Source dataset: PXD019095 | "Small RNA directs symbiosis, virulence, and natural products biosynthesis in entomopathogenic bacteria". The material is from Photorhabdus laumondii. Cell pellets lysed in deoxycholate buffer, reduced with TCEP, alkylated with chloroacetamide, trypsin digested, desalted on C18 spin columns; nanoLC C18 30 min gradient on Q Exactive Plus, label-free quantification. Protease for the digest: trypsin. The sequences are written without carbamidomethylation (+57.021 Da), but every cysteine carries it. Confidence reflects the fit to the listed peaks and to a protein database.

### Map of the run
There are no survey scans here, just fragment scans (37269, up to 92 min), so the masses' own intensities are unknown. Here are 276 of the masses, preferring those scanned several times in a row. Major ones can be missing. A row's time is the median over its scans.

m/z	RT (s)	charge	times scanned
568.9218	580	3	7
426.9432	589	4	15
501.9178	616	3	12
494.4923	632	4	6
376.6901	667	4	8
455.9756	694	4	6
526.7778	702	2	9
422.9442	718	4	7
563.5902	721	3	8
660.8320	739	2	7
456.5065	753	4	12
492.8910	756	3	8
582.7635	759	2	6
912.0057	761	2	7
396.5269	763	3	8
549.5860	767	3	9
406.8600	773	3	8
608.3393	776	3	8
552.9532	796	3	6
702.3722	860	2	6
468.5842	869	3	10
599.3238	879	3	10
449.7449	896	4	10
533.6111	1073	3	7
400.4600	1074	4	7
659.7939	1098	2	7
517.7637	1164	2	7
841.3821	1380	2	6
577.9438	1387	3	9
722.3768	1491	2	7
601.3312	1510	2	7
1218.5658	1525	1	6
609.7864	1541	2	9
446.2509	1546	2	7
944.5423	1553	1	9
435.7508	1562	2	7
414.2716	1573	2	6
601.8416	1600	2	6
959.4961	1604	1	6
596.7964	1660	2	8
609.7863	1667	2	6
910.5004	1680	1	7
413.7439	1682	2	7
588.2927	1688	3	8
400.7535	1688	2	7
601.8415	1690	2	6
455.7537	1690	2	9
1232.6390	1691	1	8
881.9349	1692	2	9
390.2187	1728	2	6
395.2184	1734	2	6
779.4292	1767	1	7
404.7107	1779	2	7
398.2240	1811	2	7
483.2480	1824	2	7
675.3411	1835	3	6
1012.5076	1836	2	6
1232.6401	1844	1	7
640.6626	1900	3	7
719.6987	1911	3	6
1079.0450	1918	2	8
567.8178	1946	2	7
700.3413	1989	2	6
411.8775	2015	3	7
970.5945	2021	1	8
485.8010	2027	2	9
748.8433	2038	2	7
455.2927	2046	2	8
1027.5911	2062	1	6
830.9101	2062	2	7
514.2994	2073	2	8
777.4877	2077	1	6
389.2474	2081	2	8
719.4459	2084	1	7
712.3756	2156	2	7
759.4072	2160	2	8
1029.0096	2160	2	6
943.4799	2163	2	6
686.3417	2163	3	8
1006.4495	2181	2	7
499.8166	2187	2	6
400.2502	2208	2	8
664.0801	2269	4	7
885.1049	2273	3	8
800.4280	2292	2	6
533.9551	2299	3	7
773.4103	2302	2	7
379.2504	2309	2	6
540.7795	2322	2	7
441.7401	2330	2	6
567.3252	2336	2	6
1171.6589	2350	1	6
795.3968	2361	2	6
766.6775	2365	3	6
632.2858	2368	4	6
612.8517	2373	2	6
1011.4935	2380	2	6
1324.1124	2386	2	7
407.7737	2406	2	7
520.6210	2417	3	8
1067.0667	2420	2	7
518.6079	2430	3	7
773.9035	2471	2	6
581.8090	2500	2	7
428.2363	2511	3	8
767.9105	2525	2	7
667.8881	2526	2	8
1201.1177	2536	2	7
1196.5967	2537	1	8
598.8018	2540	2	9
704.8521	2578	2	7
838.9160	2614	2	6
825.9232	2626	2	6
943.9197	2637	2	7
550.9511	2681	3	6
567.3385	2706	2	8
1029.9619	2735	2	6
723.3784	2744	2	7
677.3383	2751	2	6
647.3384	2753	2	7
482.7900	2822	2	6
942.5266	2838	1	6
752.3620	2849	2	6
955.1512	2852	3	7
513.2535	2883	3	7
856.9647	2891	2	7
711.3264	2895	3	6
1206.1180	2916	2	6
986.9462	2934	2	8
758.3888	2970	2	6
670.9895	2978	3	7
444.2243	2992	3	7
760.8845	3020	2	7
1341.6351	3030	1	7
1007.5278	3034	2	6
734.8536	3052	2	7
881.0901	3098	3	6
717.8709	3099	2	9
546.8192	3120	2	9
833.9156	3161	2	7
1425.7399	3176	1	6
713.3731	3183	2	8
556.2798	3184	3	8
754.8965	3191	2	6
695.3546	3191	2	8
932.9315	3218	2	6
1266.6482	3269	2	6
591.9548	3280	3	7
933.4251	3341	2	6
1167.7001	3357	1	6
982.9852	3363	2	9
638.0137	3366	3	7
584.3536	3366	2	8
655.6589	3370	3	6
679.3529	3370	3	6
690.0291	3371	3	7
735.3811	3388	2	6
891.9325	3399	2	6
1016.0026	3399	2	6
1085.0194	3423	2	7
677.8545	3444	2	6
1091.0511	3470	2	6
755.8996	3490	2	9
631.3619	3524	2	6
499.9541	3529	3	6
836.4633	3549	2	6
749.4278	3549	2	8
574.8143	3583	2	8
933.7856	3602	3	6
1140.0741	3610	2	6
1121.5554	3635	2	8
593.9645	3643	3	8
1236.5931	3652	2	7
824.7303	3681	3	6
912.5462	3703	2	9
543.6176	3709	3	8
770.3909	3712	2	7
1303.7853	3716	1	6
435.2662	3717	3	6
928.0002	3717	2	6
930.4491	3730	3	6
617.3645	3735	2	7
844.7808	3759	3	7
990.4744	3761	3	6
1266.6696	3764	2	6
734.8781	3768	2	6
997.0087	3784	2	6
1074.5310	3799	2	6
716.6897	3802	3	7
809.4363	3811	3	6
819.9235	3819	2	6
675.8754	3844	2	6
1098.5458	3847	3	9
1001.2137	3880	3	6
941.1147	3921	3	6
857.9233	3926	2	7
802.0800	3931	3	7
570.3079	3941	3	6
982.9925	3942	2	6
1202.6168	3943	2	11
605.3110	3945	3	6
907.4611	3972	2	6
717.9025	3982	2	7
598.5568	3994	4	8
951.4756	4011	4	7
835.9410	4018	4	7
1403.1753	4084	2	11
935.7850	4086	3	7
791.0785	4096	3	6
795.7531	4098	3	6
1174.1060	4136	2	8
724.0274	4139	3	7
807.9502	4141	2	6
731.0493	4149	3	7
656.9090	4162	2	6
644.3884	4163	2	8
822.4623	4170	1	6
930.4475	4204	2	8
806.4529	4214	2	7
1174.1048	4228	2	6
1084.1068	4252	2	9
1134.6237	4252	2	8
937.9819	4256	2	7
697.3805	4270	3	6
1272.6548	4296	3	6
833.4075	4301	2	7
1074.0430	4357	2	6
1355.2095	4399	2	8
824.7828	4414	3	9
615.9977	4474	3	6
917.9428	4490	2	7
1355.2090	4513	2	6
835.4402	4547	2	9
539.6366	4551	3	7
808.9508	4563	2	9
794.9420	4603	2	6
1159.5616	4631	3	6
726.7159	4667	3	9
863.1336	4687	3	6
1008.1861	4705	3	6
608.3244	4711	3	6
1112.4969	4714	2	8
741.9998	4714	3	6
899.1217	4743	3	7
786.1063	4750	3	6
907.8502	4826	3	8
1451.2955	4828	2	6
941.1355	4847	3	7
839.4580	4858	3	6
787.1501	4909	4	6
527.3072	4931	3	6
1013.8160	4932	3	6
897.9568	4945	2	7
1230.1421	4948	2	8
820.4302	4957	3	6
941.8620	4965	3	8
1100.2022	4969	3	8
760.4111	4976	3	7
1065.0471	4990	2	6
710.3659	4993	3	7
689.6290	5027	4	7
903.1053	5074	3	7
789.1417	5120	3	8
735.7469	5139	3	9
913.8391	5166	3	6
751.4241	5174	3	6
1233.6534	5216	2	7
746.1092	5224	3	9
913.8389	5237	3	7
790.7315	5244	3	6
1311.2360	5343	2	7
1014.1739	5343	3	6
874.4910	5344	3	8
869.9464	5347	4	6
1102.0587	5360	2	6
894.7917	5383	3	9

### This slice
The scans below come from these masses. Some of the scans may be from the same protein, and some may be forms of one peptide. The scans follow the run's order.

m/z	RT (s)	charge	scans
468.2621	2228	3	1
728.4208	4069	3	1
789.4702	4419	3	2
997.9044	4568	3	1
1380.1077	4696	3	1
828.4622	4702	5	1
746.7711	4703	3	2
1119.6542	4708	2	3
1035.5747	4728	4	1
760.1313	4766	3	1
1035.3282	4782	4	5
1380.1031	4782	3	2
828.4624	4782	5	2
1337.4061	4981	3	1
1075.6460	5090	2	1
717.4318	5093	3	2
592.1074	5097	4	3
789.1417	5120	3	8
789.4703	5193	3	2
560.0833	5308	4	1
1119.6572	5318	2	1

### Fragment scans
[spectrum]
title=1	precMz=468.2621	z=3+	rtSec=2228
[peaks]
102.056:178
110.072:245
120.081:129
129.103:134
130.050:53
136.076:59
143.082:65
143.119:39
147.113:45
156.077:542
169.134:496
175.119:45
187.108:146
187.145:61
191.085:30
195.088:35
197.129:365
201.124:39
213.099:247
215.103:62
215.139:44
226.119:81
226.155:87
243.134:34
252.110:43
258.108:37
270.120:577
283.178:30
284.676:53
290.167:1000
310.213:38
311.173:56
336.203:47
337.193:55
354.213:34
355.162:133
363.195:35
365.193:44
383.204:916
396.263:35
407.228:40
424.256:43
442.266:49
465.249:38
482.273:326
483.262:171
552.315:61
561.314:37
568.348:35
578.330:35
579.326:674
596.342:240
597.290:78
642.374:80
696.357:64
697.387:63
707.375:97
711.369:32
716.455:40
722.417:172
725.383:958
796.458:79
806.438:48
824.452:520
Interpretation: KPQEIEVPVIGGH 0.99
Assigned peaks: Imm-E (102.056) | Imm-H (110.072) | y1 (156.077) | internal VP-28 (169.134) | y2-18 (195.088) | internal VP (197.129) | y2 (213.099) | internal EI-28 (215.139) | internal PQ (226.119) | b2 (226.155) | internal EI (243.134) | y3-18 (252.110) | internal QE (258.108) | y3 (270.120) | y6(2+) (290.167) | internal PVI (310.213) | b3-18 (336.203) | b3 (354.213) | internal PQE (355.162) | b6(2+) (363.195) | y4-18 (365.193) | y4 (383.204) | internal PVIGG (424.256) | b4-18 (465.249) | y5 (482.273) | b4 (483.262) | a5 (568.348) | b5-18 (578.330) | y6 (579.326) | b5 (596.342) | internal PQEIE (597.290) | internal PQEIEV (696.357) | a6 (697.387) | b6-18 (707.375) | b6 (725.383) | a7 (796.458) | b7-18 (806.438) | b7 (824.452)

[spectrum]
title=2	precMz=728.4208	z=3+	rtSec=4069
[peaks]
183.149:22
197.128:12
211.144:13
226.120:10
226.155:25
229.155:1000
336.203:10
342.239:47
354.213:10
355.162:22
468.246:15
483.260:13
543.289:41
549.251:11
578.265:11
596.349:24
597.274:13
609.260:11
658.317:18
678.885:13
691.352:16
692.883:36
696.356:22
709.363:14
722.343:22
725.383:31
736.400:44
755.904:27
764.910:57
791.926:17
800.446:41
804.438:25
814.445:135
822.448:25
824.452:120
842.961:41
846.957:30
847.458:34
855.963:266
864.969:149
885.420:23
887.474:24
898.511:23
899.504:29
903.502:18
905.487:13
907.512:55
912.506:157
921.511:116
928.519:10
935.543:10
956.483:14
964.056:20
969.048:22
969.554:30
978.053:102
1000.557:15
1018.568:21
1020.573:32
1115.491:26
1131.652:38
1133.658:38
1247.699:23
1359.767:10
Against scan 1, the neutral mass is about 780.48 Da heavier. The peaks in common include scan 1's b2, b3, b4, b6 and b7.
Interpretation: KPQEIEVPVIGGHSGVTILPL 0.99
Assigned peaks: internal VP (197.128) | y2-18 (211.144) | internal PQ (226.120) | b2 (226.155) | y2 (229.155) | b3-18 (336.203) | y3 (342.239) | b3 (354.213) | internal PQE (355.162) | internal PQEI (468.246) | b4 (483.260) | b13(2+) (692.883) | internal PQEIEV (696.356) | b6 (725.383) | b14(2+) (736.400) | b15-18(2+) (755.904) | b15(2+) (764.910) | b16(2+) (814.445) | b7 (824.452) | b17-18(2+) (855.963) | b17(2+) (864.969) | b8-18 (903.502) | b18-18(2+) (912.506) | b8 (921.511) | b19-18(2+) (969.048) | b19-18(2+)+i (969.554) | b19(2+) (978.053) | b9 (1020.573) | b10 (1133.658) | b12 (1247.699)

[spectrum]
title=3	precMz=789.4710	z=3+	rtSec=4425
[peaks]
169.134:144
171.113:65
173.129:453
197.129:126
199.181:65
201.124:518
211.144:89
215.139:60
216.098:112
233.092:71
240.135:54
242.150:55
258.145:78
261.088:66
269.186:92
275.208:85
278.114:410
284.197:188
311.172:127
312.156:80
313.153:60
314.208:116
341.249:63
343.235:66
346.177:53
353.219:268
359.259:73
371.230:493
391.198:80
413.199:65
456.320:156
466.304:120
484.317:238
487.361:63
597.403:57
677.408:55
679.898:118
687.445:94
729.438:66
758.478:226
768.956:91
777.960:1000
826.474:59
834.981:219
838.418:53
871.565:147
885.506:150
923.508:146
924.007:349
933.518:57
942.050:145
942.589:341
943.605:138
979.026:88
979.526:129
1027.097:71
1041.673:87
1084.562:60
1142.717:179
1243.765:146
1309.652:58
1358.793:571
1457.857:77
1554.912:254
Interpretation: SLIGIITNPVN(deam)TTVAIAAEVLKK 0.99
Assigned peaks: internal PV-28 (169.134) | internal IG (171.113) | a2 (173.129) | internal PV (197.129) | b2 (201.124) | internal IT (215.139) | internal TN (216.098) | y2 (275.208) | internal LIG (284.197) | internal NPV (311.172) | internal PVN(deam) (312.156) | internal TNP (313.153) | b3 (314.208) | a4 (343.235) | b4-18 (353.219) | b4 (371.230) | internal PVN(deam)T (413.199) | a5 (456.320) | b5-18 (466.304) | b5 (484.317) | y4 (487.361) | b6 (597.403) | y13(2+) (679.898) | y6 (687.445) | y14(2+) (729.438) | y7 (758.478) | y15-18(2+) (768.956) | y15(2+) (777.960) | y16-17(2+) (826.474) | y16(2+) (834.981) | y8 (871.565) | y17(2+) (885.506) | y18(2+) (942.050) | y20(2+) (1027.097) | y10 (1041.673) | y11 (1142.717) | y12 (1243.765) | y13 (1358.793) | y14 (1457.857) | y15 (1554.912)

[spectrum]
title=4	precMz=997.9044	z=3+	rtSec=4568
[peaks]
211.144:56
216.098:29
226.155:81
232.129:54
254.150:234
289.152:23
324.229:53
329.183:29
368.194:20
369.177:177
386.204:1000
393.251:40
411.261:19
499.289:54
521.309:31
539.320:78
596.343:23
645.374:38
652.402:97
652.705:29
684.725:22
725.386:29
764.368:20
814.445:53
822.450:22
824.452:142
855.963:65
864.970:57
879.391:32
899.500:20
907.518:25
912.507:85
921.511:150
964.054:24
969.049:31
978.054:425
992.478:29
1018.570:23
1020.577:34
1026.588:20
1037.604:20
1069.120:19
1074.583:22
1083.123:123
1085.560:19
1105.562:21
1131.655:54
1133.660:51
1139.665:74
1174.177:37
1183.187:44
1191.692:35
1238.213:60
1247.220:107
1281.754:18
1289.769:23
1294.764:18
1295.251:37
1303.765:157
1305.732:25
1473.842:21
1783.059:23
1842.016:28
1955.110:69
Against scan 2, this peptide measures about 808.45 Da heavier. Recurring here: that scan's b6, b7, b8, b9, b10, b16(2+), b17(2+) and b19(2+). Moved by the same mass: that scan's y2 to 1037.604 (y10 here).
Interpretation: KPQEIEVPVIGGHSGVTILPLLSQIPGVN 0.99
Assigned peaks: internal LP (211.144) | internal SQ (216.098) | b2 (226.155) | y2 (232.129) | internal PGV (254.150) | y3 (289.152) | internal ILP (324.229) | internal LSQ (329.183) | y4-18 (368.194) | y4-17 (369.177) | y4 (386.204) | internal PLLS (411.261) | y5 (499.289) | internal PLLSQ (539.320) | b5 (596.343) | internal PLLSQI (652.402) | b6 (725.386) | b16(2+) (814.445) | b7 (824.452) | b17-18(2+) (855.963) | b17(2+) (864.970) | b18-18(2+) (912.507) | b8 (921.511) | b19-18(2+) (969.049) | b19(2+) (978.054) | b9 (1020.577) | b20(2+) (1026.588) | y10 (1037.604) | b21(2+) (1083.123) | b10 (1133.660) | b22(2+) (1139.665) | b23-18(2+) (1174.177) | b23(2+) (1183.187) | b24-18(2+) (1238.213) | b24(2+) (1247.220) | b25-17(2+) (1295.251) | b25(2+) (1303.765) | b18 (1842.016) | b19 (1955.110)

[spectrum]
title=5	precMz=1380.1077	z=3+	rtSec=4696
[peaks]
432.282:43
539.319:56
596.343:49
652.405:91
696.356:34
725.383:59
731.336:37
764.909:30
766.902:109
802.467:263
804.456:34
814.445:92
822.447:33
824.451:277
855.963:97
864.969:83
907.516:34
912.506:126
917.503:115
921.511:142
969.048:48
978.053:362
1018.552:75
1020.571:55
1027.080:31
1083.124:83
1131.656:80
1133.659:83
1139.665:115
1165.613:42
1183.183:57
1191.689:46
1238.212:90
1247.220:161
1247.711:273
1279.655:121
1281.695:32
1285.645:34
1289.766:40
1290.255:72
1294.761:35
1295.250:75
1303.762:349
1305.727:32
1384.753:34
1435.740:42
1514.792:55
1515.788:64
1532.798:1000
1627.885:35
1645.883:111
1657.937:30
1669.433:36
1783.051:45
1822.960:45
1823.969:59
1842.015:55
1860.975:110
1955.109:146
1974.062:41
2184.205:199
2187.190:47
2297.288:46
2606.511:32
Relative to scan 4, this peptide measures about 1146.61 Da heavier. The peaks in common include that scan's b18, b19, b19(2+), b21(2+), b22(2+), b23(2+), b24(2+) and b25(2+). Shifted by that mass: that scan's y3 to 1435.740 (y14 here), y4 to 1532.798 (y15 here), y5 to 1645.883 (y16 here), y10 to 2184.205 (y21 here).
Interpretation: KPQEIEVPVIGGHSGVTILPLLSQIPGVNFTDGELAALTK 0.90
Assigned peaks: y4 (432.282) | internal PLLSQ (539.319) | b5 (596.343) | internal PLLSQI (652.405) | internal PQEIEV (696.356) | b6 (725.383) | b15(2+) (764.909) | y15(2+) (766.902) | y8 (802.467) | b16(2+) (814.445) | b7 (824.451) | b17-18(2+) (855.963) | b17(2+) (864.969) | b18-18(2+) (912.506) | y9 (917.503) | b8 (921.511) | b19-18(2+) (969.048) | b19(2+) (978.053) | y10 (1018.552) | b9 (1020.571) | b21(2+) (1083.124) | b10 (1133.659) | b22(2+) (1139.665) | y11 (1165.613) | b23(2+) (1183.183) | b24-18(2+) (1238.212) | b24(2+) (1247.220) | b12 (1247.711) | y12 (1279.655) | b25-18(2+) (1294.761) | b25-17(2+) (1295.250) | b25(2+) (1303.762) | y25(2+) (1305.727) | b13 (1384.753) | y14 (1435.740) | y15-18 (1514.792) | y15-17 (1515.788) | y15 (1532.798) | b16 (1627.885) | y16 (1645.883) | y33(2+) (1657.937) | b18 (1842.015) | y18 (1860.975) | b19 (1955.109) | y19 (1974.062) | y21 (2184.205) | y22 (2297.288) | b25 (2606.511)

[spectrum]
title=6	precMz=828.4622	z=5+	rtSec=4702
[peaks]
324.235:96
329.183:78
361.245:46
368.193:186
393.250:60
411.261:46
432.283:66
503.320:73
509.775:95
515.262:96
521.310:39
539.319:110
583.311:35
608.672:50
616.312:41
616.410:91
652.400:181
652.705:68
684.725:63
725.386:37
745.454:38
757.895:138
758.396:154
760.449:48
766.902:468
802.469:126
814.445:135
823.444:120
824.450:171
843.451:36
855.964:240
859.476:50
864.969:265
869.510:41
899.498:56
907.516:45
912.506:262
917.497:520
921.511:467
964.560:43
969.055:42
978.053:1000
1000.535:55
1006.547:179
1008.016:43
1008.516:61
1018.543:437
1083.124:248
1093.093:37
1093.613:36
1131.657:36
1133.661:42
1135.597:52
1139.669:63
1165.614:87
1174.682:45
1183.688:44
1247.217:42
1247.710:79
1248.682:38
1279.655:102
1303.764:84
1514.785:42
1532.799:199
Same neutral mass as scan 5, in a different charge state and at about the same time. Recurring here: scan 5's y4, y8, y9, y10, y11, y12, y15 and y15(2+).
Interpretation: KPQEIEVPVIGGHSGVTILPLLSQIPGVNFTDGELAALTK 0.99
Assigned peaks: internal ILP (324.235) | internal LSQ (329.183) | y3 (361.245) | internal PGVN (368.193) | internal PLLS (411.261) | y4 (432.283) | y5 (503.320) | y10(2+) (509.775) | internal PGVNF (515.262) | internal PLLSQ (539.319) | y11(2+) (583.311) | internal PGVNFT (616.312) | y6 (616.410) | internal PLLSQI (652.400) | b20(3+) (684.725) | b6 (725.386) | y7 (745.454) | y15-18(2+) (757.895) | y15-17(2+) (758.396) | y15(2+) (766.902) | y8 (802.469) | b16(2+) (814.445) | y16(2+) (823.444) | b7 (824.450) | b17-18(2+) (855.964) | b17(2+) (864.969) | b25(3+) (869.510) | y9-18 (899.498) | b18-18(2+) (912.506) | y9 (917.497) | b8 (921.511) | b19-18(2+) (969.055) | b19(2+) (978.053) | y10-18 (1000.535) | y10 (1018.543) | b21(2+) (1083.124) | b10 (1133.661) | b22(2+) (1139.669) | y11 (1165.614) | b23-17(2+) (1174.682) | b24(2+) (1247.217) | b12 (1247.710) | y12 (1279.655) | b25(2+) (1303.764) | y15-18 (1514.785) | y15 (1532.799)

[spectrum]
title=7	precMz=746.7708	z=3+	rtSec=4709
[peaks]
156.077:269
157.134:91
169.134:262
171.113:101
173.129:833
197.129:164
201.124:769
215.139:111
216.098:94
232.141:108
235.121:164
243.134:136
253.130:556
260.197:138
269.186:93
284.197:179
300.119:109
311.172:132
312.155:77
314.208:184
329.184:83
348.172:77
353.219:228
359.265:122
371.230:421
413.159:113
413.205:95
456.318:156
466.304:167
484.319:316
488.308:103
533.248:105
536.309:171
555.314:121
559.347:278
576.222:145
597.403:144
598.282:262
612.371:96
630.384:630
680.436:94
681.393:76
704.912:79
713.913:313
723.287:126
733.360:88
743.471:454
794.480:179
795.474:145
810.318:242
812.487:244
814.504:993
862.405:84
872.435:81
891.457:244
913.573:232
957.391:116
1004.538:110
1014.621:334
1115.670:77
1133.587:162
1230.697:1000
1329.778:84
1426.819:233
Relative to scan 3, this peptide measures about 128.10 Da lighter. Recurring here: scan 3's b2, b3, b4, b5 and b6. Shifted by that mass: scan 3's y4 to 359.265 (y3 here), y6 to 559.347 (y5 here), y7 to 630.384 (y6 here), y8 to 743.471 (y7 here), y10 to 913.573 (y9 here).
Interpretation: SLIGIITNPVN(deam)TTVAIAAEVLK 0.99
Assigned peaks: internal PV-28 (169.134) | internal IG (171.113) | a2 (173.129) | internal PV (197.129) | b2 (201.124) | internal IT (215.139) | internal TN (216.098) | y2 (260.197) | internal LIG (284.197) | internal NPV (311.172) | internal PVN(deam) (312.155) | b3 (314.208) | internal ITN (329.184) | b4-18 (353.219) | y3 (359.265) | b4 (371.230) | internal PVN(deam)T (413.205) | a5 (456.318) | b5-18 (466.304) | b5 (484.319) | y4 (488.308) | y5 (559.347) | b6 (597.403) | y6-18 (612.371) | y6 (630.384) | b7-18 (680.436) | y14-18(2+) (704.912) | y14(2+) (713.913) | y7 (743.471) | b8-18 (794.480) | b8-18+i (795.474) | b8 (812.487) | y8 (814.504) | y9 (913.573) | y10 (1014.621) | y11 (1115.670) | y12 (1230.697) | y14 (1426.819)

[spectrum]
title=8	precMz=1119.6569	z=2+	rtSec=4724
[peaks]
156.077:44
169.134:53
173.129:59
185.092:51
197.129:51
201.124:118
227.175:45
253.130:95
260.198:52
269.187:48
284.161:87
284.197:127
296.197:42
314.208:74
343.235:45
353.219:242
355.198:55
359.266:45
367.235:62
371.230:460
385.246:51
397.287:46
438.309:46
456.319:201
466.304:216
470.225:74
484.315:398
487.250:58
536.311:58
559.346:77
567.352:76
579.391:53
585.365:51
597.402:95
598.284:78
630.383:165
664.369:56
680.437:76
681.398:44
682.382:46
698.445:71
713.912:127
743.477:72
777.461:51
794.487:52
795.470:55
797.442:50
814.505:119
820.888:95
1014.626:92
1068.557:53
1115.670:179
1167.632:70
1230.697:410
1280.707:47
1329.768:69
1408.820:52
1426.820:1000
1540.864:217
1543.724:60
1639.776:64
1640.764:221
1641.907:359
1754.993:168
Same neutral mass as scan 7, in a different charge state and at about the same time. Recurring here: that scan's y5, y6, y8, y10, y11, y12, y14 and y14(2+).
Interpretation: SLIGIITNPVN(deam)TTVAIAAEVLK 0.99
Assigned peaks: internal PV-28 (169.134) | a2 (173.129) | internal PV (197.129) | b2 (201.124) | internal LI (227.175) | y2 (260.198) | internal LIG (284.197) | b3-18 (296.197) | b3 (314.208) | a4 (343.235) | b4-18 (353.219) | y3 (359.266) | b4 (371.230) | internal GIIT (385.246) | internal LIGI (397.287) | a5 (456.319) | b5-18 (466.304) | b5 (484.315) | y5 (559.346) | b6-18 (579.391) | b6 (597.402) | y6 (630.383) | b7-18 (680.437) | b7 (698.445) | y14(2+) (713.912) | b8-18 (794.487) | b8-17 (795.470) | y8 (814.505) | y10 (1014.626) | y11 (1115.670) | y12 (1230.697) | y13 (1329.768) | y14-18 (1408.820) | y14 (1426.820) | y15 (1540.864) | y16 (1641.907) | y17 (1754.993)

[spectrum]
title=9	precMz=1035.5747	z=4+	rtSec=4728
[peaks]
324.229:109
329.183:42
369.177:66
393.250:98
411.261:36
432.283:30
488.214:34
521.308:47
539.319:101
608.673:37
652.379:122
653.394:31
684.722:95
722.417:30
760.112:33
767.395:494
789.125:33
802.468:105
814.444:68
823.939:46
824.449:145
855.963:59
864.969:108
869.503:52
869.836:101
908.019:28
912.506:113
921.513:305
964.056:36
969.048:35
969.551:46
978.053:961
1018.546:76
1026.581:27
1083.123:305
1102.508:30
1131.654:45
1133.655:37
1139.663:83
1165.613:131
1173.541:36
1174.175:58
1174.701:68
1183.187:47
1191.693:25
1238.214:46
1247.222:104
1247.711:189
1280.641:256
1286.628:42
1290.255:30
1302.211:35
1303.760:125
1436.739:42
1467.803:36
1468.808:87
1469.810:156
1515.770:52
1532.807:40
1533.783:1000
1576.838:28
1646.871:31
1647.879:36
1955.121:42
Relative to scan 5, this peptide measures about 0.97 Da heavier. The peaks in common include that scan's b22(2+), b23(2+), b24(2+), b25(2+), y4, y8, y10 and y11. Shifted by that mass, divided by the ion's charge: scan 5's y12 to 1280.641, y14 to 1436.739, y15 to 1533.783, y15(2+) to 767.395, y16 to 1646.871.
Interpretation: KPQEIEVPVIGGHSGVTILPLLSQIPGVN(deam)FTDGELAALTK 0.75
Assigned peaks: internal ILP (324.229) | internal LSQ (329.183) | internal PGVN(deam) (369.177) | internal PLLS (411.261) | y4 (432.283) | internal PLLSQ (539.319) | b19(3+) (652.379) | b20(3+) (684.722) | b21(3+) (722.417) | b22(3+) (760.112) | y15(2+) (767.395) | b23(3+) (789.125) | y8 (802.468) | b16(2+) (814.444) | y16(2+) (823.939) | b7 (824.449) | b17-18(2+) (855.963) | b17(2+) (864.969) | b25(3+) (869.503) | b25(3+)+i (869.836) | b18-18(2+) (912.506) | b8 (921.513) | b19-18(2+) (969.048) | b19-17(2+) (969.551) | b19(2+) (978.053) | y10 (1018.546) | b20(2+) (1026.581) | b21(2+) (1083.123) | b10 (1133.655) | b22(2+) (1139.663) | y11 (1165.613) | b23-18(2+) (1174.175) | b23(2+) (1183.187) | b24-18(2+) (1238.214) | b24(2+) (1247.222) | b12 (1247.711) | y12 (1280.641) | b25(2+) (1303.760) | y14 (1436.739) | y15-18 (1515.770) | y15 (1533.783) | y16 (1646.871) | y16+i (1647.879) | b19 (1955.121)

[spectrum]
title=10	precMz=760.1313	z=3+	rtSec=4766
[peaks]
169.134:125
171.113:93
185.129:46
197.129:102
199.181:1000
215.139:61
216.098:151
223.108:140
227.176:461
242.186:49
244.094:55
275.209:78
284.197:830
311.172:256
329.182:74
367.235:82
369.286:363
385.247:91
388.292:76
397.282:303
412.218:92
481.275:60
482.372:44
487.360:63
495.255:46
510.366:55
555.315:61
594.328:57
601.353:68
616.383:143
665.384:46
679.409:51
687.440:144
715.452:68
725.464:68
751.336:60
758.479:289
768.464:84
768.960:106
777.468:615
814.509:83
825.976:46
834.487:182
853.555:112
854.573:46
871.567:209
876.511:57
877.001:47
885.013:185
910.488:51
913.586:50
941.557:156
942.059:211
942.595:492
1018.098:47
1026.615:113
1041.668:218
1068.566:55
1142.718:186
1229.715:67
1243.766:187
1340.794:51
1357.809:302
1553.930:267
Against scan 3, the neutral mass is about 88.02 Da lighter. Shared peaks include that scan's y2, y4, y6, y7, y8, y10, y11 and y12.
Interpretation: LIGIITNPVNTTVAIAAEVLKK 0.99
Assigned peaks: internal PV-28 (169.134) | internal IG (171.113) | internal AI (185.129) | internal PV (197.129) | a2 (199.181) | internal IT (215.139) | internal TN (216.098) | b2 (227.176) | internal LK (242.186) | y2 (275.209) | b3 (284.197) | internal NPV (311.172) | internal ITN (329.182) | a4 (369.286) | internal GIIT (385.247) | y3 (388.292) | b4 (397.282) | internal TNPV (412.218) | a5 (482.372) | y4 (487.360) | b5 (510.366) | y13(2+) (679.409) | y6 (687.440) | b7 (725.464) | y7 (758.479) | y15-18(2+) (768.464) | y15-17(2+) (768.960) | y15(2+) (777.468) | y16-17(2+) (825.976) | y16(2+) (834.487) | y8-18 (853.555) | y8-18+i (854.573) | y8 (871.567) | y17(2+) (885.013) | y18(2+) (941.557) | y18(2+)+i (942.059) | y9 (942.595) | y20-17(2+) (1018.098) | y20(2+) (1026.615) | y10 (1041.668) | y11 (1142.718) | y12 (1243.766) | y13 (1357.809) | y15 (1553.930)

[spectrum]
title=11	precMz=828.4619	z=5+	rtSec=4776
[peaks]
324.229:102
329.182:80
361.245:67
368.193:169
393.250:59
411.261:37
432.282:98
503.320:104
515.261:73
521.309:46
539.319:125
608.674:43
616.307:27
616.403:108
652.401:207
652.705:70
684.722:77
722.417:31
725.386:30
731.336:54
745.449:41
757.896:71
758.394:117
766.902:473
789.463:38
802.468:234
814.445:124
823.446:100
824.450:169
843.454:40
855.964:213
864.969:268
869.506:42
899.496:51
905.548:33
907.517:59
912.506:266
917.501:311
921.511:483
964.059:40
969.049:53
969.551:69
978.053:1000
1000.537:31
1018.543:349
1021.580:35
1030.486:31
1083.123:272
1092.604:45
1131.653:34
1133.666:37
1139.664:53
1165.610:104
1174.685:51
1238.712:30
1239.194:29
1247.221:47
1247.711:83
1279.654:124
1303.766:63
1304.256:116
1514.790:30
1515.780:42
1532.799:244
Same precursor as scan 6. The peaks in common include that scan's y8, y9, y10, y11, y12, y15, y15(2+) and y16(2+).
Interpretation: KPQEIEVPVIGGHSGVTILPLLSQIPGVNFTDGELAALTK 0.99
Assigned peaks: internal ILP (324.229) | internal LSQ (329.182) | y3 (361.245) | internal PGVN (368.193) | internal PLLS (411.261) | y4 (432.282) | y5 (503.320) | internal PGVNF (515.261) | internal PLLSQ (539.319) | internal PGVNFT (616.307) | y6 (616.403) | internal PLLSQI (652.401) | b20(3+) (684.722) | b21(3+) (722.417) | b6 (725.386) | y7 (745.449) | y15-18(2+) (757.896) | y15-17(2+) (758.394) | y15(2+) (766.902) | y8 (802.468) | b16(2+) (814.445) | y16(2+) (823.446) | b7 (824.450) | b17-18(2+) (855.964) | b17(2+) (864.969) | b25(3+) (869.506) | b18-18(2+) (912.506) | y9 (917.501) | b8 (921.511) | b19-18(2+) (969.049) | b19-18(2+)+i (969.551) | b19(2+) (978.053) | y10-18 (1000.537) | y10 (1018.543) | b21(2+) (1083.123) | y21(2+) (1092.604) | b10 (1133.666) | b22(2+) (1139.664) | y11 (1165.610) | b12 (1247.711) | y12 (1279.654) | y15-18 (1514.790) | y15-17 (1515.780) | y15 (1532.799)

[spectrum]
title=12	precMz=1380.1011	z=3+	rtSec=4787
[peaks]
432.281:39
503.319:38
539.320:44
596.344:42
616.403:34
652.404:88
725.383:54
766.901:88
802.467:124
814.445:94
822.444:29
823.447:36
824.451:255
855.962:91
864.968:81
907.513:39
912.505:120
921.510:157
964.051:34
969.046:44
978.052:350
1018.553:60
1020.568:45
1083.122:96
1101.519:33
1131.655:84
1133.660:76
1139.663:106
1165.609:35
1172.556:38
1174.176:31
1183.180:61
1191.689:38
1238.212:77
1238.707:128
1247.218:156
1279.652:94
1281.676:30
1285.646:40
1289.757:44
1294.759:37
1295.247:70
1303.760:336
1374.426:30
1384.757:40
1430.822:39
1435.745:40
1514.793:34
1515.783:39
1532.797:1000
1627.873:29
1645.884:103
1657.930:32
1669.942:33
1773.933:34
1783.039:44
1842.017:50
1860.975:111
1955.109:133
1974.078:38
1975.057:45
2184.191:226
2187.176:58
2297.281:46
The same neutral mass as scan 6, in a different charge state. The peaks in common include scan 6's y6, y8, y10, y11, y12, y15, y15(2+) and y16(2+).
Interpretation: KPQEIEVPVIGGHSGVTILPLLSQIPGVNFTDGELAALTK 0.99
Assigned peaks: y4 (432.281) | y5 (503.319) | internal PLLSQ (539.320) | b5 (596.344) | y6 (616.403) | internal PLLSQI (652.404) | b6 (725.383) | y15(2+) (766.901) | y8 (802.467) | b16(2+) (814.445) | y16(2+) (823.447) | b7 (824.451) | b17-18(2+) (855.962) | b17(2+) (864.968) | b18-18(2+) (912.505) | b8 (921.510) | b19-18(2+) (969.046) | b19(2+) (978.052) | y10 (1018.553) | b9 (1020.568) | b21(2+) (1083.122) | b10 (1133.660) | b22(2+) (1139.663) | y11 (1165.609) | b23-18(2+) (1174.176) | b23(2+) (1183.180) | b24-18(2+) (1238.212) | b24-17(2+) (1238.707) | b24(2+) (1247.218) | y12 (1279.652) | b25-18(2+) (1294.759) | b25-17(2+) (1295.247) | b25(2+) (1303.760) | precursor-17(3+) (1374.426) | b13 (1384.757) | y14 (1435.745) | y15-18 (1514.793) | y15-17 (1515.783) | y15 (1532.797) | b16 (1627.873) | y16 (1645.884) | y33(2+) (1657.930) | y17 (1773.933) | b18 (1842.017) | y18 (1860.975) | b19 (1955.109) | y21 (2184.191) | y22 (2297.281)

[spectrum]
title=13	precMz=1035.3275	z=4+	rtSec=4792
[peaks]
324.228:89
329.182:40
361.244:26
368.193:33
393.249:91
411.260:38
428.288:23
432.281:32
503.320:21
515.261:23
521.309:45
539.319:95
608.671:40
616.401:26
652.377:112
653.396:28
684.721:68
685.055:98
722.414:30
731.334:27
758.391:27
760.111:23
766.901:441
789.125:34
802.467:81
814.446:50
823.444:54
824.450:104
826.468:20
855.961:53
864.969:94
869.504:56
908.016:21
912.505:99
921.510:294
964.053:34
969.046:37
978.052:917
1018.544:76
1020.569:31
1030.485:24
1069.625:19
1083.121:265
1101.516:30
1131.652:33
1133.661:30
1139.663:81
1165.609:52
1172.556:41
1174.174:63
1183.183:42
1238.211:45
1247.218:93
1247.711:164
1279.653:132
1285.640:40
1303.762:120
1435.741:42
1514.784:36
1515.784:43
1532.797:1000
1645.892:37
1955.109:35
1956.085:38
The same neutral mass as scan 12, in a different charge state and at about the same time. The peaks in common include scan 12's y10, y11, y12, y14, y15, y15(2+), y16 and y16(2+).
Interpretation: KPQEIEVPVIGGHSGVTILPLLSQIPGVNFTDGELAALTK 0.99
Assigned peaks: internal ILP (324.228) | internal LSQ (329.182) | y3 (361.244) | internal PGVN (368.193) | internal PLLS (411.260) | y4 (432.281) | y5 (503.320) | internal PGVNF (515.261) | internal PLLSQ (539.319) | y6 (616.401) | b19(3+) (652.377) | b20(3+) (684.721) | b20(3+)+i (685.055) | b21(3+) (722.414) | y15-17(2+) (758.391) | b22(3+) (760.111) | y15(2+) (766.901) | b23(3+) (789.125) | y8 (802.467) | b16(2+) (814.446) | y16(2+) (823.444) | b7 (824.450) | b17-18(2+) (855.961) | b17(2+) (864.969) | b25(3+) (869.504) | b18-18(2+) (912.505) | b8 (921.510) | b19-18(2+) (969.046) | b19(2+) (978.052) | y10 (1018.544) | b9 (1020.569) | b21(2+) (1083.121) | b10 (1133.661) | b22(2+) (1139.663) | y11 (1165.609) | b23-18(2+) (1174.174) | b23(2+) (1183.183) | b24-18(2+) (1238.211) | b24(2+) (1247.218) | b12 (1247.711) | y12 (1279.653) | b25(2+) (1303.762) | y14 (1435.741) | y15-18 (1514.784) | y15-17 (1515.784) | y15 (1532.797) | y16 (1645.892) | b19 (1955.109) | b19+i (1956.085)

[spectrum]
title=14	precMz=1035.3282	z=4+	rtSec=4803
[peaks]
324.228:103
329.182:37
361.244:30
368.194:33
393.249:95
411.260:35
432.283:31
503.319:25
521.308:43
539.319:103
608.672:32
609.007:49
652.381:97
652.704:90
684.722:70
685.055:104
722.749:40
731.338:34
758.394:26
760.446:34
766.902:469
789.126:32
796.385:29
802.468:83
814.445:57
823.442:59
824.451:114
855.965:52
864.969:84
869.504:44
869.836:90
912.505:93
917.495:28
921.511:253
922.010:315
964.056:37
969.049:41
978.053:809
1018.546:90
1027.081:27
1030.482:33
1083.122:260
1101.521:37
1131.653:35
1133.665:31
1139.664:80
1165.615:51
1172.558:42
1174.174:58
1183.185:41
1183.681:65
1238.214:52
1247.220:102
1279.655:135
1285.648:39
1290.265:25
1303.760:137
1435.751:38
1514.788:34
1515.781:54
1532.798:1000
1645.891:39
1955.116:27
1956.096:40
Same neutral mass as scan 12, at another charge and at about the same time. The peaks in common include scan 12's y10, y11, y12, y14, y15, y15(2+), y16 and y16(2+).
Interpretation: KPQEIEVPVIGGHSGVTILPLLSQIPGVNFTDGELAALTK 0.99
Assigned peaks: internal ILP (324.228) | internal LSQ (329.182) | y3 (361.244) | internal PGVN (368.194) | internal PLLS (411.260) | y4 (432.283) | y5 (503.319) | internal PLLSQ (539.319) | b19(3+) (652.381) | b19(3+)+i (652.704) | b20(3+) (684.722) | b20(3+)+i (685.055) | y15-17(2+) (758.394) | y15(2+) (766.902) | b23(3+) (789.126) | y8 (802.468) | b16(2+) (814.445) | y16(2+) (823.442) | b7 (824.451) | b17-18(2+) (855.965) | b17(2+) (864.969) | b25(3+) (869.504) | b25(3+)+i (869.836) | b18-18(2+) (912.505) | y9 (917.495) | b8 (921.511) | b19-18(2+) (969.049) | b19(2+) (978.053) | y10 (1018.546) | b21(2+) (1083.122) | b10 (1133.665) | b22(2+) (1139.664) | y11 (1165.615) | b23-18(2+) (1174.174) | b23(2+) (1183.185) | b23(2+)+i (1183.681) | b24-18(2+) (1238.214) | b24(2+) (1247.220) | y12 (1279.655) | b25(2+) (1303.760) | y14 (1435.751) | y15-18 (1514.788) | y15-17 (1515.781) | y15 (1532.798) | y16 (1645.891) | b19 (1955.116) | b19+i (1956.096)

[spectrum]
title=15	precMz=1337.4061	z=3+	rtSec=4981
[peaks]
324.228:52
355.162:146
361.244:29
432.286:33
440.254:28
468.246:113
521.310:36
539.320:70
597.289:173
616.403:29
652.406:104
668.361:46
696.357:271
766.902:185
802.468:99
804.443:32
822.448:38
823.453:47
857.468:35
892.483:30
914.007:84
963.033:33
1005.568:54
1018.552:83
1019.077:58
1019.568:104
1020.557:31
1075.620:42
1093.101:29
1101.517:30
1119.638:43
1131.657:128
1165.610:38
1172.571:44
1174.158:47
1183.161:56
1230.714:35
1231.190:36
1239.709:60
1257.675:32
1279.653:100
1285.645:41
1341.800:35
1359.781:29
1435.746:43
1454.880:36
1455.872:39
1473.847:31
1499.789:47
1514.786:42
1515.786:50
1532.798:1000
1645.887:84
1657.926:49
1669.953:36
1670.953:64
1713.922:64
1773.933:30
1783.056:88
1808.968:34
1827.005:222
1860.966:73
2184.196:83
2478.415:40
Relative to scan 11, this peptide measures about 128.08 Da lighter. Recurring here: that scan's y6, y8, y10, y11, y12, y15, y15(2+) and y16(2+). Moved by the same mass, divided by the ion's charge: scan 11's b7 to 696.357 (b6 here), b10 to 1005.568 (b9 here), b19(2+) to 914.007 (b18(2+) here), b21(2+) to 1019.077 (b20(2+) here), b22(2+) to 1075.620 (b21(2+) here).
Interpretation: PQEIEVPVIGGHSGVTILPLLSQIPGVNFTDGELAALTK 0.99
Assigned peaks: internal ILP (324.228) | b3 (355.162) | y3 (361.244) | y4 (432.286) | a4 (440.254) | b4 (468.246) | internal PLLSQ (539.320) | b5 (597.289) | y6 (616.403) | internal PLLSQI (652.406) | a6 (668.361) | b6 (696.357) | y15(2+) (766.902) | y8 (802.468) | y16(2+) (823.453) | b17(2+) (857.468) | b8 (892.483) | b18(2+) (914.007) | b9 (1005.568) | y10 (1018.552) | b20(2+) (1019.077) | b20(2+)+i (1019.568) | b21(2+) (1075.620) | y11 (1165.610) | b23-18(2+) (1174.158) | b23(2+) (1183.161) | b24-18(2+) (1230.714) | b24-17(2+) (1231.190) | b24(2+) (1239.709) | y12 (1279.653) | y14 (1435.746) | b15 (1499.789) | y15-18 (1514.786) | y15-17 (1515.786) | y15 (1532.798) | y16 (1645.887) | y33(2+) (1657.926) | b17 (1713.922) | y17 (1773.933) | b18 (1827.005) | y18 (1860.966) | y21 (2184.196) | b24 (2478.415)

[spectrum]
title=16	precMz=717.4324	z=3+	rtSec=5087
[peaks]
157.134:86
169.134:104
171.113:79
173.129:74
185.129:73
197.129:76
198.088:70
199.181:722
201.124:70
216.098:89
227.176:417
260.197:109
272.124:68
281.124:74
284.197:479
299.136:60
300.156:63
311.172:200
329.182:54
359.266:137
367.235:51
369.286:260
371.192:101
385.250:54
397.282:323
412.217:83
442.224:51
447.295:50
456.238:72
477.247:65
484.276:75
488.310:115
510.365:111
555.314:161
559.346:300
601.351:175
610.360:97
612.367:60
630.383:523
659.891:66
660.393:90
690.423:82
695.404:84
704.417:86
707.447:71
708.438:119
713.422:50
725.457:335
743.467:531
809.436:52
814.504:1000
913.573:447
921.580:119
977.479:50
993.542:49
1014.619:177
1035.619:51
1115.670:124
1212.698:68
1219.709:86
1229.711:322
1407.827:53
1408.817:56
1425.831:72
Compared with scan 10, this peptide measures about 128.10 Da lighter. Recurring here: scan 10's b2, b3, b4, b5 and b7. Moved by the same mass: scan 10's y3 to 260.197 (y2 here), y4 to 359.266 (y3 here), y6 to 559.346 (y5 here), y7 to 630.383 (y6 here), y8 to 743.467 (y7 here).
Interpretation: LIGIITNPVNTTVAIAAEVLK 0.99
Assigned peaks: internal AI-28 (157.134) | internal PV-28 (169.134) | internal IG (171.113) | internal TV-28 (173.129) | internal AI (185.129) | internal PV (197.129) | internal TN-18 (198.088) | a2 (199.181) | internal TV (201.124) | internal TN (216.098) | b2 (227.176) | y2 (260.197) | internal AAE (272.124) | b3 (284.197) | internal AEV (300.156) | internal NPV (311.172) | internal ITN (329.182) | y3 (359.266) | a4 (369.286) | internal AAEV (371.192) | internal GIIT (385.250) | b4 (397.282) | internal TNPV (412.217) | y4 (488.310) | b5 (510.365) | y5 (559.346) | y6-18 (612.367) | y6 (630.383) | y14-18(2+) (704.417) | b7-18 (707.447) | y14(2+) (713.422) | b7 (725.457) | y7 (743.467) | y8 (814.504) | y9 (913.573) | b9 (921.580) | y10 (1014.619) | b10 (1035.619) | y11 (1115.670) | b12-18 (1219.709) | y12 (1229.711) | b14 (1407.827) | y14-17 (1408.817) | y14 (1425.831)

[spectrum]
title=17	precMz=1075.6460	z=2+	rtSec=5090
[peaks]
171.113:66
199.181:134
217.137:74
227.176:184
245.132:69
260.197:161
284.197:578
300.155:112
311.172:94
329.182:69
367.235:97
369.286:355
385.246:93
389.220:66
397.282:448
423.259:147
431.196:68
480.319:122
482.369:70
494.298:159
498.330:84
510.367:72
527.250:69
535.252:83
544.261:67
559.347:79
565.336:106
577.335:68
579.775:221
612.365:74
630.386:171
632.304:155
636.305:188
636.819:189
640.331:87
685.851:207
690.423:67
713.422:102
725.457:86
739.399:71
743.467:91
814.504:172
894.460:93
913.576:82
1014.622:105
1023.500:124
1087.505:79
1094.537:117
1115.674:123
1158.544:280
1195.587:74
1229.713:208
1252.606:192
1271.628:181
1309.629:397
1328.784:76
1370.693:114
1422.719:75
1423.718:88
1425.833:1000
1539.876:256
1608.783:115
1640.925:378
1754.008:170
Same neutral mass as scan 16, in a different charge state and at about the same time. Recurring here: that scan's y7, y8, y9, y10, y11, y12, y14 and y14(2+).
Interpretation: LIGIITNPVNTTVAIAAEVLK 0.99
Assigned peaks: internal IG (171.113) | a2 (199.181) | b2 (227.176) | y2 (260.197) | b3 (284.197) | internal AEV (300.155) | internal NPV (311.172) | internal ITN (329.182) | a4 (369.286) | internal GIIT (385.246) | b4 (397.282) | a5 (482.369) | b5 (510.367) | y5 (559.347) | y6 (630.386) | y14(2+) (713.422) | b7 (725.457) | y7 (743.467) | y8 (814.504) | y9 (913.576) | y10 (1014.622) | y11 (1115.674) | y12 (1229.713) | y13 (1328.784) | y14 (1425.833) | y15 (1539.876) | y16 (1640.925) | y17 (1754.008)

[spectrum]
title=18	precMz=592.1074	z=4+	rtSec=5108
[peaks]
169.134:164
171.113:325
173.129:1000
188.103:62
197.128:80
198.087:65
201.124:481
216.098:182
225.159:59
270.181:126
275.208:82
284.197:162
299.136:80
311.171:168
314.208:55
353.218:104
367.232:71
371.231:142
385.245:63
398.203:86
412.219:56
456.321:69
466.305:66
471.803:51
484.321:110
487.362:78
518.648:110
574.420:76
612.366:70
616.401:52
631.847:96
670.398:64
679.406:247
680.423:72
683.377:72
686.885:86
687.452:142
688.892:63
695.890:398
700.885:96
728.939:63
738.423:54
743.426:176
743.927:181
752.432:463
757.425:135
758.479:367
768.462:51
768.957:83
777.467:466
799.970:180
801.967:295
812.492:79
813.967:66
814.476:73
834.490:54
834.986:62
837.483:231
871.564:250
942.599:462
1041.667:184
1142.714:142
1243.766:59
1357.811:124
Against scan 3, the neutral mass is about 0.99 Da lighter. The peaks in common include scan 3's b4, y2, y4, y7, y8, y10, y11 and y12. Shifted by that mass, divided by the ion's charge: scan 3's y13 to 1357.811, y13(2+) to 679.406, y14(2+) to 728.939, y15(2+) to 777.467, y16(2+) to 834.490.
Interpretation: SLIGIITNPVNTTVAIAAEVLKK 0.99
Assigned peaks: internal PV-28 (169.134) | internal IG (171.113) | a2 (173.129) | internal TN-28 (188.103) | internal PV (197.128) | internal TN-18 (198.087) | b2 (201.124) | internal TN (216.098) | y2 (275.208) | internal LIG (284.197) | internal NPV (311.171) | b3 (314.208) | b4-18 (353.218) | b4 (371.231) | internal GIIT (385.245) | internal TNPV (412.219) | b5-18 (466.305) | y9(2+) (471.803) | y4 (487.362) | y15(3+) (518.648) | y5 (616.401) | y13(2+) (679.406) | y14(2+) (728.939) | y7 (758.479) | y15-18(2+) (768.462) | y15-17(2+) (768.957) | y15(2+) (777.467) | b8 (812.492) | y16(2+) (834.490) | y16(2+)+i (834.986) | y8 (871.564) | y9 (942.599) | y10 (1041.667) | y11 (1142.714) | y12 (1243.766) | y13 (1357.811)

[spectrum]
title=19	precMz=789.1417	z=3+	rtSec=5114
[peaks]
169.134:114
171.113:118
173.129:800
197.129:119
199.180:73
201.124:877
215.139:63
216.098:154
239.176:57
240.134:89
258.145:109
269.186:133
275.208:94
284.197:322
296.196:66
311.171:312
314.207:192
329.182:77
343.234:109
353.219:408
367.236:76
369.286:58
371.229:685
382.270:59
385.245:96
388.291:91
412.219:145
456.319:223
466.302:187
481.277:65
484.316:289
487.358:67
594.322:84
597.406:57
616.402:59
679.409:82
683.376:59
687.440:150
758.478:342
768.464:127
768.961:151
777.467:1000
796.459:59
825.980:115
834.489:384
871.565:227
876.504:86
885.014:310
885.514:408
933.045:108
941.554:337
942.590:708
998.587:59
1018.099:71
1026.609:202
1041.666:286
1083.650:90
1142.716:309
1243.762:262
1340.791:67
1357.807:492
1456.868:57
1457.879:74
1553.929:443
The same neutral mass as scan 18, in a different charge state and at about the same time. The peaks in common include scan 18's y9, y10, y11, y12, y13, y13(2+), y15(2+) and y16(2+).
Interpretation: SLIGIITNPVNTTVAIAAEVLKK 0.99
Assigned peaks: internal PV-28 (169.134) | internal IG (171.113) | a2 (173.129) | internal PV (197.129) | b2 (201.124) | internal IT (215.139) | internal TN (216.098) | y2 (275.208) | internal LIG (284.197) | b3-18 (296.196) | internal NPV (311.171) | b3 (314.207) | internal ITN (329.182) | a4 (343.234) | b4-18 (353.219) | b4 (371.229) | internal GIIT (385.245) | y3 (388.291) | internal TNPV (412.219) | a5 (456.319) | b5-18 (466.302) | b5 (484.316) | y4 (487.358) | y5 (616.402) | y13(2+) (679.409) | y6 (687.440) | y7 (758.478) | y15-18(2+) (768.464) | y15-17(2+) (768.961) | y15(2+) (777.467) | y16-17(2+) (825.980) | y16(2+) (834.489) | y8 (871.565) | y17-17(2+) (876.504) | y17(2+) (885.014) | y17(2+)+i (885.514) | y18-17(2+) (933.045) | y18(2+) (941.554) | y9 (942.590) | y20-17(2+) (1018.099) | y20(2+) (1026.609) | y10 (1041.666) | y11 (1142.716) | y12 (1243.762) | y13-17 (1340.791) | y13 (1357.807) | y14 (1456.868) | y14+i (1457.879) | y15 (1553.929)

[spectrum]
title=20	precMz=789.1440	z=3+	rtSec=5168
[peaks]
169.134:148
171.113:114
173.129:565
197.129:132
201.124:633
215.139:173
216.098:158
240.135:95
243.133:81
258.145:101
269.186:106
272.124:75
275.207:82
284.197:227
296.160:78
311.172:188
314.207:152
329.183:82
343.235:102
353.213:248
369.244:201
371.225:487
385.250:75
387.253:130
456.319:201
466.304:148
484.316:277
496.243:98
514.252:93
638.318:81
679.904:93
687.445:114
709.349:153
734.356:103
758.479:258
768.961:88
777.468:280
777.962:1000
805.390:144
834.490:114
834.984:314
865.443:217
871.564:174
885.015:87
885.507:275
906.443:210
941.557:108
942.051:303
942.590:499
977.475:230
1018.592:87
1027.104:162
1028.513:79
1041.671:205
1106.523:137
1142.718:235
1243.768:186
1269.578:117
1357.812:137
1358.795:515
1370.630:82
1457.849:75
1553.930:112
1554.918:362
Same precursor as scan 19. Recurring here: that scan's y11, y12, y13, y15, y15(2+), y16(2+), y17(2+) and y18(2+).
Interpretation: SLIGIITNPVNTTVAIAAEVLKK 0.99
Assigned peaks: internal PV-28 (169.134) | internal IG (171.113) | a2 (173.129) | internal PV (197.129) | b2 (201.124) | internal IT (215.139) | internal TN (216.098) | internal AAE (272.124) | y2 (275.207) | internal LIG (284.197) | internal NPV (311.172) | b3 (314.207) | internal ITN (329.183) | internal GIIT (385.250) | a5 (456.319) | b5-18 (466.304) | b5 (484.316) | y6 (687.445) | y7 (758.479) | y15-17(2+) (768.961) | y15(2+) (777.468) | y16(2+) (834.490) | y8 (871.564) | y17(2+) (885.015) | y18(2+) (941.557) | y10 (1041.671) | y11 (1142.718) | y12 (1243.768) | y13 (1357.812) | y15 (1553.930)

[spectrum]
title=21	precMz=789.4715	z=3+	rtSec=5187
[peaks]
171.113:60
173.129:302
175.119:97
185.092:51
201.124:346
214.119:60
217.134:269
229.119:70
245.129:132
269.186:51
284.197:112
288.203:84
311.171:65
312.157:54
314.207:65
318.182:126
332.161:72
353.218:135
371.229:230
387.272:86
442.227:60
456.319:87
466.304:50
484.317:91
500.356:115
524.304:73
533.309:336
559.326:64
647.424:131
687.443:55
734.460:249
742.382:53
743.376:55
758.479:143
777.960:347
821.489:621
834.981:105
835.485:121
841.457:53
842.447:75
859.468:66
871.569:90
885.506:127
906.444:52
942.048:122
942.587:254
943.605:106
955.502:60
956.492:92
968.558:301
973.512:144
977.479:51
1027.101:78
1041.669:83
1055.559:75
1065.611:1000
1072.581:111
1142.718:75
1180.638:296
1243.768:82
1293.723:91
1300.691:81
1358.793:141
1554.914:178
Same precursor as scan 3, but 13 min later. The peaks in common include that scan's y12, y13, y15, y15(2+), y16(2+), y17(2+), y18(2+) and y20(2+).
Interpretation: SLIGIITNPVN(deam)TTVAIAAEVLKK 0.98
Assigned peaks: a2 (173.129) | b2 (201.124) | internal LIG (284.197) | internal NPV (311.171) | internal PVN(deam) (312.157) | b3 (314.207) | b4-18 (353.218) | b4 (371.229) | a5 (456.319) | b5-18 (466.304) | b5 (484.317) | y6 (687.443) | y7 (758.479) | y15(2+) (777.960) | y16(2+) (834.981) | y16(2+)+i (835.485) | y8 (871.569) | y17(2+) (885.506) | y18(2+) (942.048) | y20(2+) (1027.101) | y10 (1041.669) | y11 (1142.718) | y12 (1243.768) | y13 (1358.793) | y15 (1554.914)

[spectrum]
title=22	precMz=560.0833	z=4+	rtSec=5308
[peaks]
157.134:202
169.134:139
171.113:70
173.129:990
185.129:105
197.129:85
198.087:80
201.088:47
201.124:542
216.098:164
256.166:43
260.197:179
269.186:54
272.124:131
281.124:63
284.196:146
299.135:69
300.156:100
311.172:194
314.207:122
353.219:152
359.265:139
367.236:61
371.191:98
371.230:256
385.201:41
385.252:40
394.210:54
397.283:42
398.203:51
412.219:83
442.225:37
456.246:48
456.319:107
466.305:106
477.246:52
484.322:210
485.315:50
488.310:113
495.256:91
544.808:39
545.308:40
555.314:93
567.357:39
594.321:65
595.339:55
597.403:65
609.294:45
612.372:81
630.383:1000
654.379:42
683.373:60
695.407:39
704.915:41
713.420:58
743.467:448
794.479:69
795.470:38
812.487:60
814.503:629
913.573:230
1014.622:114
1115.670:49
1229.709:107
Compared with scan 7, this peptide measures about 0.99 Da lighter. Shared peaks include that scan's y3, y4, y6, y7, y8, y9, y10 and y11. Shifted by that mass, divided by the ion's charge: scan 7's y12 to 1229.709, y14(2+) to 713.420.
Interpretation: SLIGIITNPVNTTVAIAAEVLK 0.99
Assigned peaks: internal AI-28 (157.134) | internal PV-28 (169.134) | internal IG (171.113) | a2 (173.129) | internal AI (185.129) | internal PV (197.129) | internal TN-18 (198.087) | internal AE (201.088) | b2 (201.124) | internal TN (216.098) | internal AIA (256.166) | y2 (260.197) | internal AAE (272.124) | internal LIG (284.196) | internal AEV (300.156) | internal NPV (311.172) | b3 (314.207) | b4-18 (353.219) | y3 (359.265) | internal AAEV (371.191) | b4 (371.230) | internal LIGI (397.283) | internal TNPV (412.219) | b5-18 (466.305) | y4 (488.310) | b6 (597.403) | y6-18 (612.372) | y6 (630.383) | y14(2+) (713.420) | y7 (743.467) | b8-18 (794.479) | b8-17 (795.470) | b8 (812.487) | y8 (814.503) | y9 (913.573) | y10 (1014.622) | y11 (1115.670) | y12 (1229.709)

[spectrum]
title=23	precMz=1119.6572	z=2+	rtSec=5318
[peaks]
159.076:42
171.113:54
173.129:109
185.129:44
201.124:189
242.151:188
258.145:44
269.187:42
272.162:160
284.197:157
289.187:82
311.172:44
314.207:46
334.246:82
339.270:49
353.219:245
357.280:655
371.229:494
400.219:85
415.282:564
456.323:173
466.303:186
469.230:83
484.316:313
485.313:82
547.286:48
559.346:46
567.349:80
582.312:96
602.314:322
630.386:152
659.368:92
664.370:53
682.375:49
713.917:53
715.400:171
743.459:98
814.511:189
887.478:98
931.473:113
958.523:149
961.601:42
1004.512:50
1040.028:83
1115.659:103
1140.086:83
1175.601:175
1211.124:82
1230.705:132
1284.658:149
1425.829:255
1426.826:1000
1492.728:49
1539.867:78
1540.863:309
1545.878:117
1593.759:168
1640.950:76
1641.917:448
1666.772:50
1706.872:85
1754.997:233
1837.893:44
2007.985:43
Same precursor as scan 8, but 10 min later. Recurring here: that scan's y8, y11, y12, y14, y14(2+), y15, y16 and y17.
Interpretation: SLIGIITNPVN(deam)TTVAIAAEVLK 0.98
Assigned peaks: internal IG (171.113) | a2 (173.129) | internal AI (185.129) | b2 (201.124) | internal TVA (272.162) | internal LIG (284.197) | internal NPV (311.172) | b3 (314.207) | b4-18 (353.219) | b4 (371.229) | a5 (456.323) | b5-18 (466.303) | b5 (484.316) | b5+i (485.313) | y5 (559.346) | y6 (630.386) | y14(2+) (713.917) | y7 (743.459) | y8 (814.511) | y11 (1115.659) | y12 (1230.705) | y14 (1426.826) | y15 (1540.863) | y16 (1641.917) | y17 (1754.997)

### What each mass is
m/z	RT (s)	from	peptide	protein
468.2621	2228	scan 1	KPQEIEVPVIGGH	mdh
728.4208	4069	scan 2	KPQEIEVPVIGGHSGVTILPL	mdh
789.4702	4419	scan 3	SLIGIITNPVN(deam)TTVAIAAEVLKK	mdh
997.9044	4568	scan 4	KPQEIEVPVIGGHSGVTILPLLSQIPGVN	mdh
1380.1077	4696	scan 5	KPQEIEVPVIGGHSGVTILPLLSQIPGVNFTDGELAALTK	mdh
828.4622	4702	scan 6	KPQEIEVPVIGGHSGVTILPLLSQIPGVNFTDGELAALTK	mdh
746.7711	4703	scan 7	SLIGIITNPVN(deam)TTVAIAAEVLK	mdh
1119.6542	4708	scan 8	SLIGIITNPVN(deam)TTVAIAAEVLK	mdh
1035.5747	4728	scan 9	KPQEIEVPVIGGHSGVTILPLLSQIPGVN(deam)FTDGELAALTK (uncertain)	mdh, if the peptide is right
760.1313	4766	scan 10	LIGIITNPVNTTVAIAAEVLKK	mdh
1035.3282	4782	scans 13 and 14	KPQEIEVPVIGGHSGVTILPLLSQIPGVNFTDGELAALTK	mdh
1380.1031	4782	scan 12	KPQEIEVPVIGGHSGVTILPLLSQIPGVNFTDGELAALTK	mdh
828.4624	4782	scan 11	KPQEIEVPVIGGHSGVTILPLLSQIPGVNFTDGELAALTK	mdh
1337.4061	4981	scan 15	PQEIEVPVIGGHSGVTILPLLSQIPGVNFTDGELAALTK	mdh
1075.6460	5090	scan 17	LIGIITNPVNTTVAIAAEVLK	mdh
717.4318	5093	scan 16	LIGIITNPVNTTVAIAAEVLK	mdh
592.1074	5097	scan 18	SLIGIITNPVNTTVAIAAEVLKK	mdh
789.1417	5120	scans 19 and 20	SLIGIITNPVNTTVAIAAEVLKK	mdh
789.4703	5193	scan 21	SLIGIITNPVN(deam)TTVAIAAEVLKK	mdh
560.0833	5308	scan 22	SLIGIITNPVNTTVAIAAEVLK	mdh
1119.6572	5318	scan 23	SLIGIITNPVN(deam)TTVAIAAEVLK	mdh

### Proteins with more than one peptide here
- Scans 1, 2, 3, 4, 5, 6, 7, 8, 10, 11, 12, 13, 14, 15, 16, 17, 18, 19, 20, 21, 22 and 23: 9 peptides of Malate dehydrogenase (mdh, Q7MYW9). These scans cover residues 112-134 and 165-204 of its 312 residues. Scan 9 may belong here too.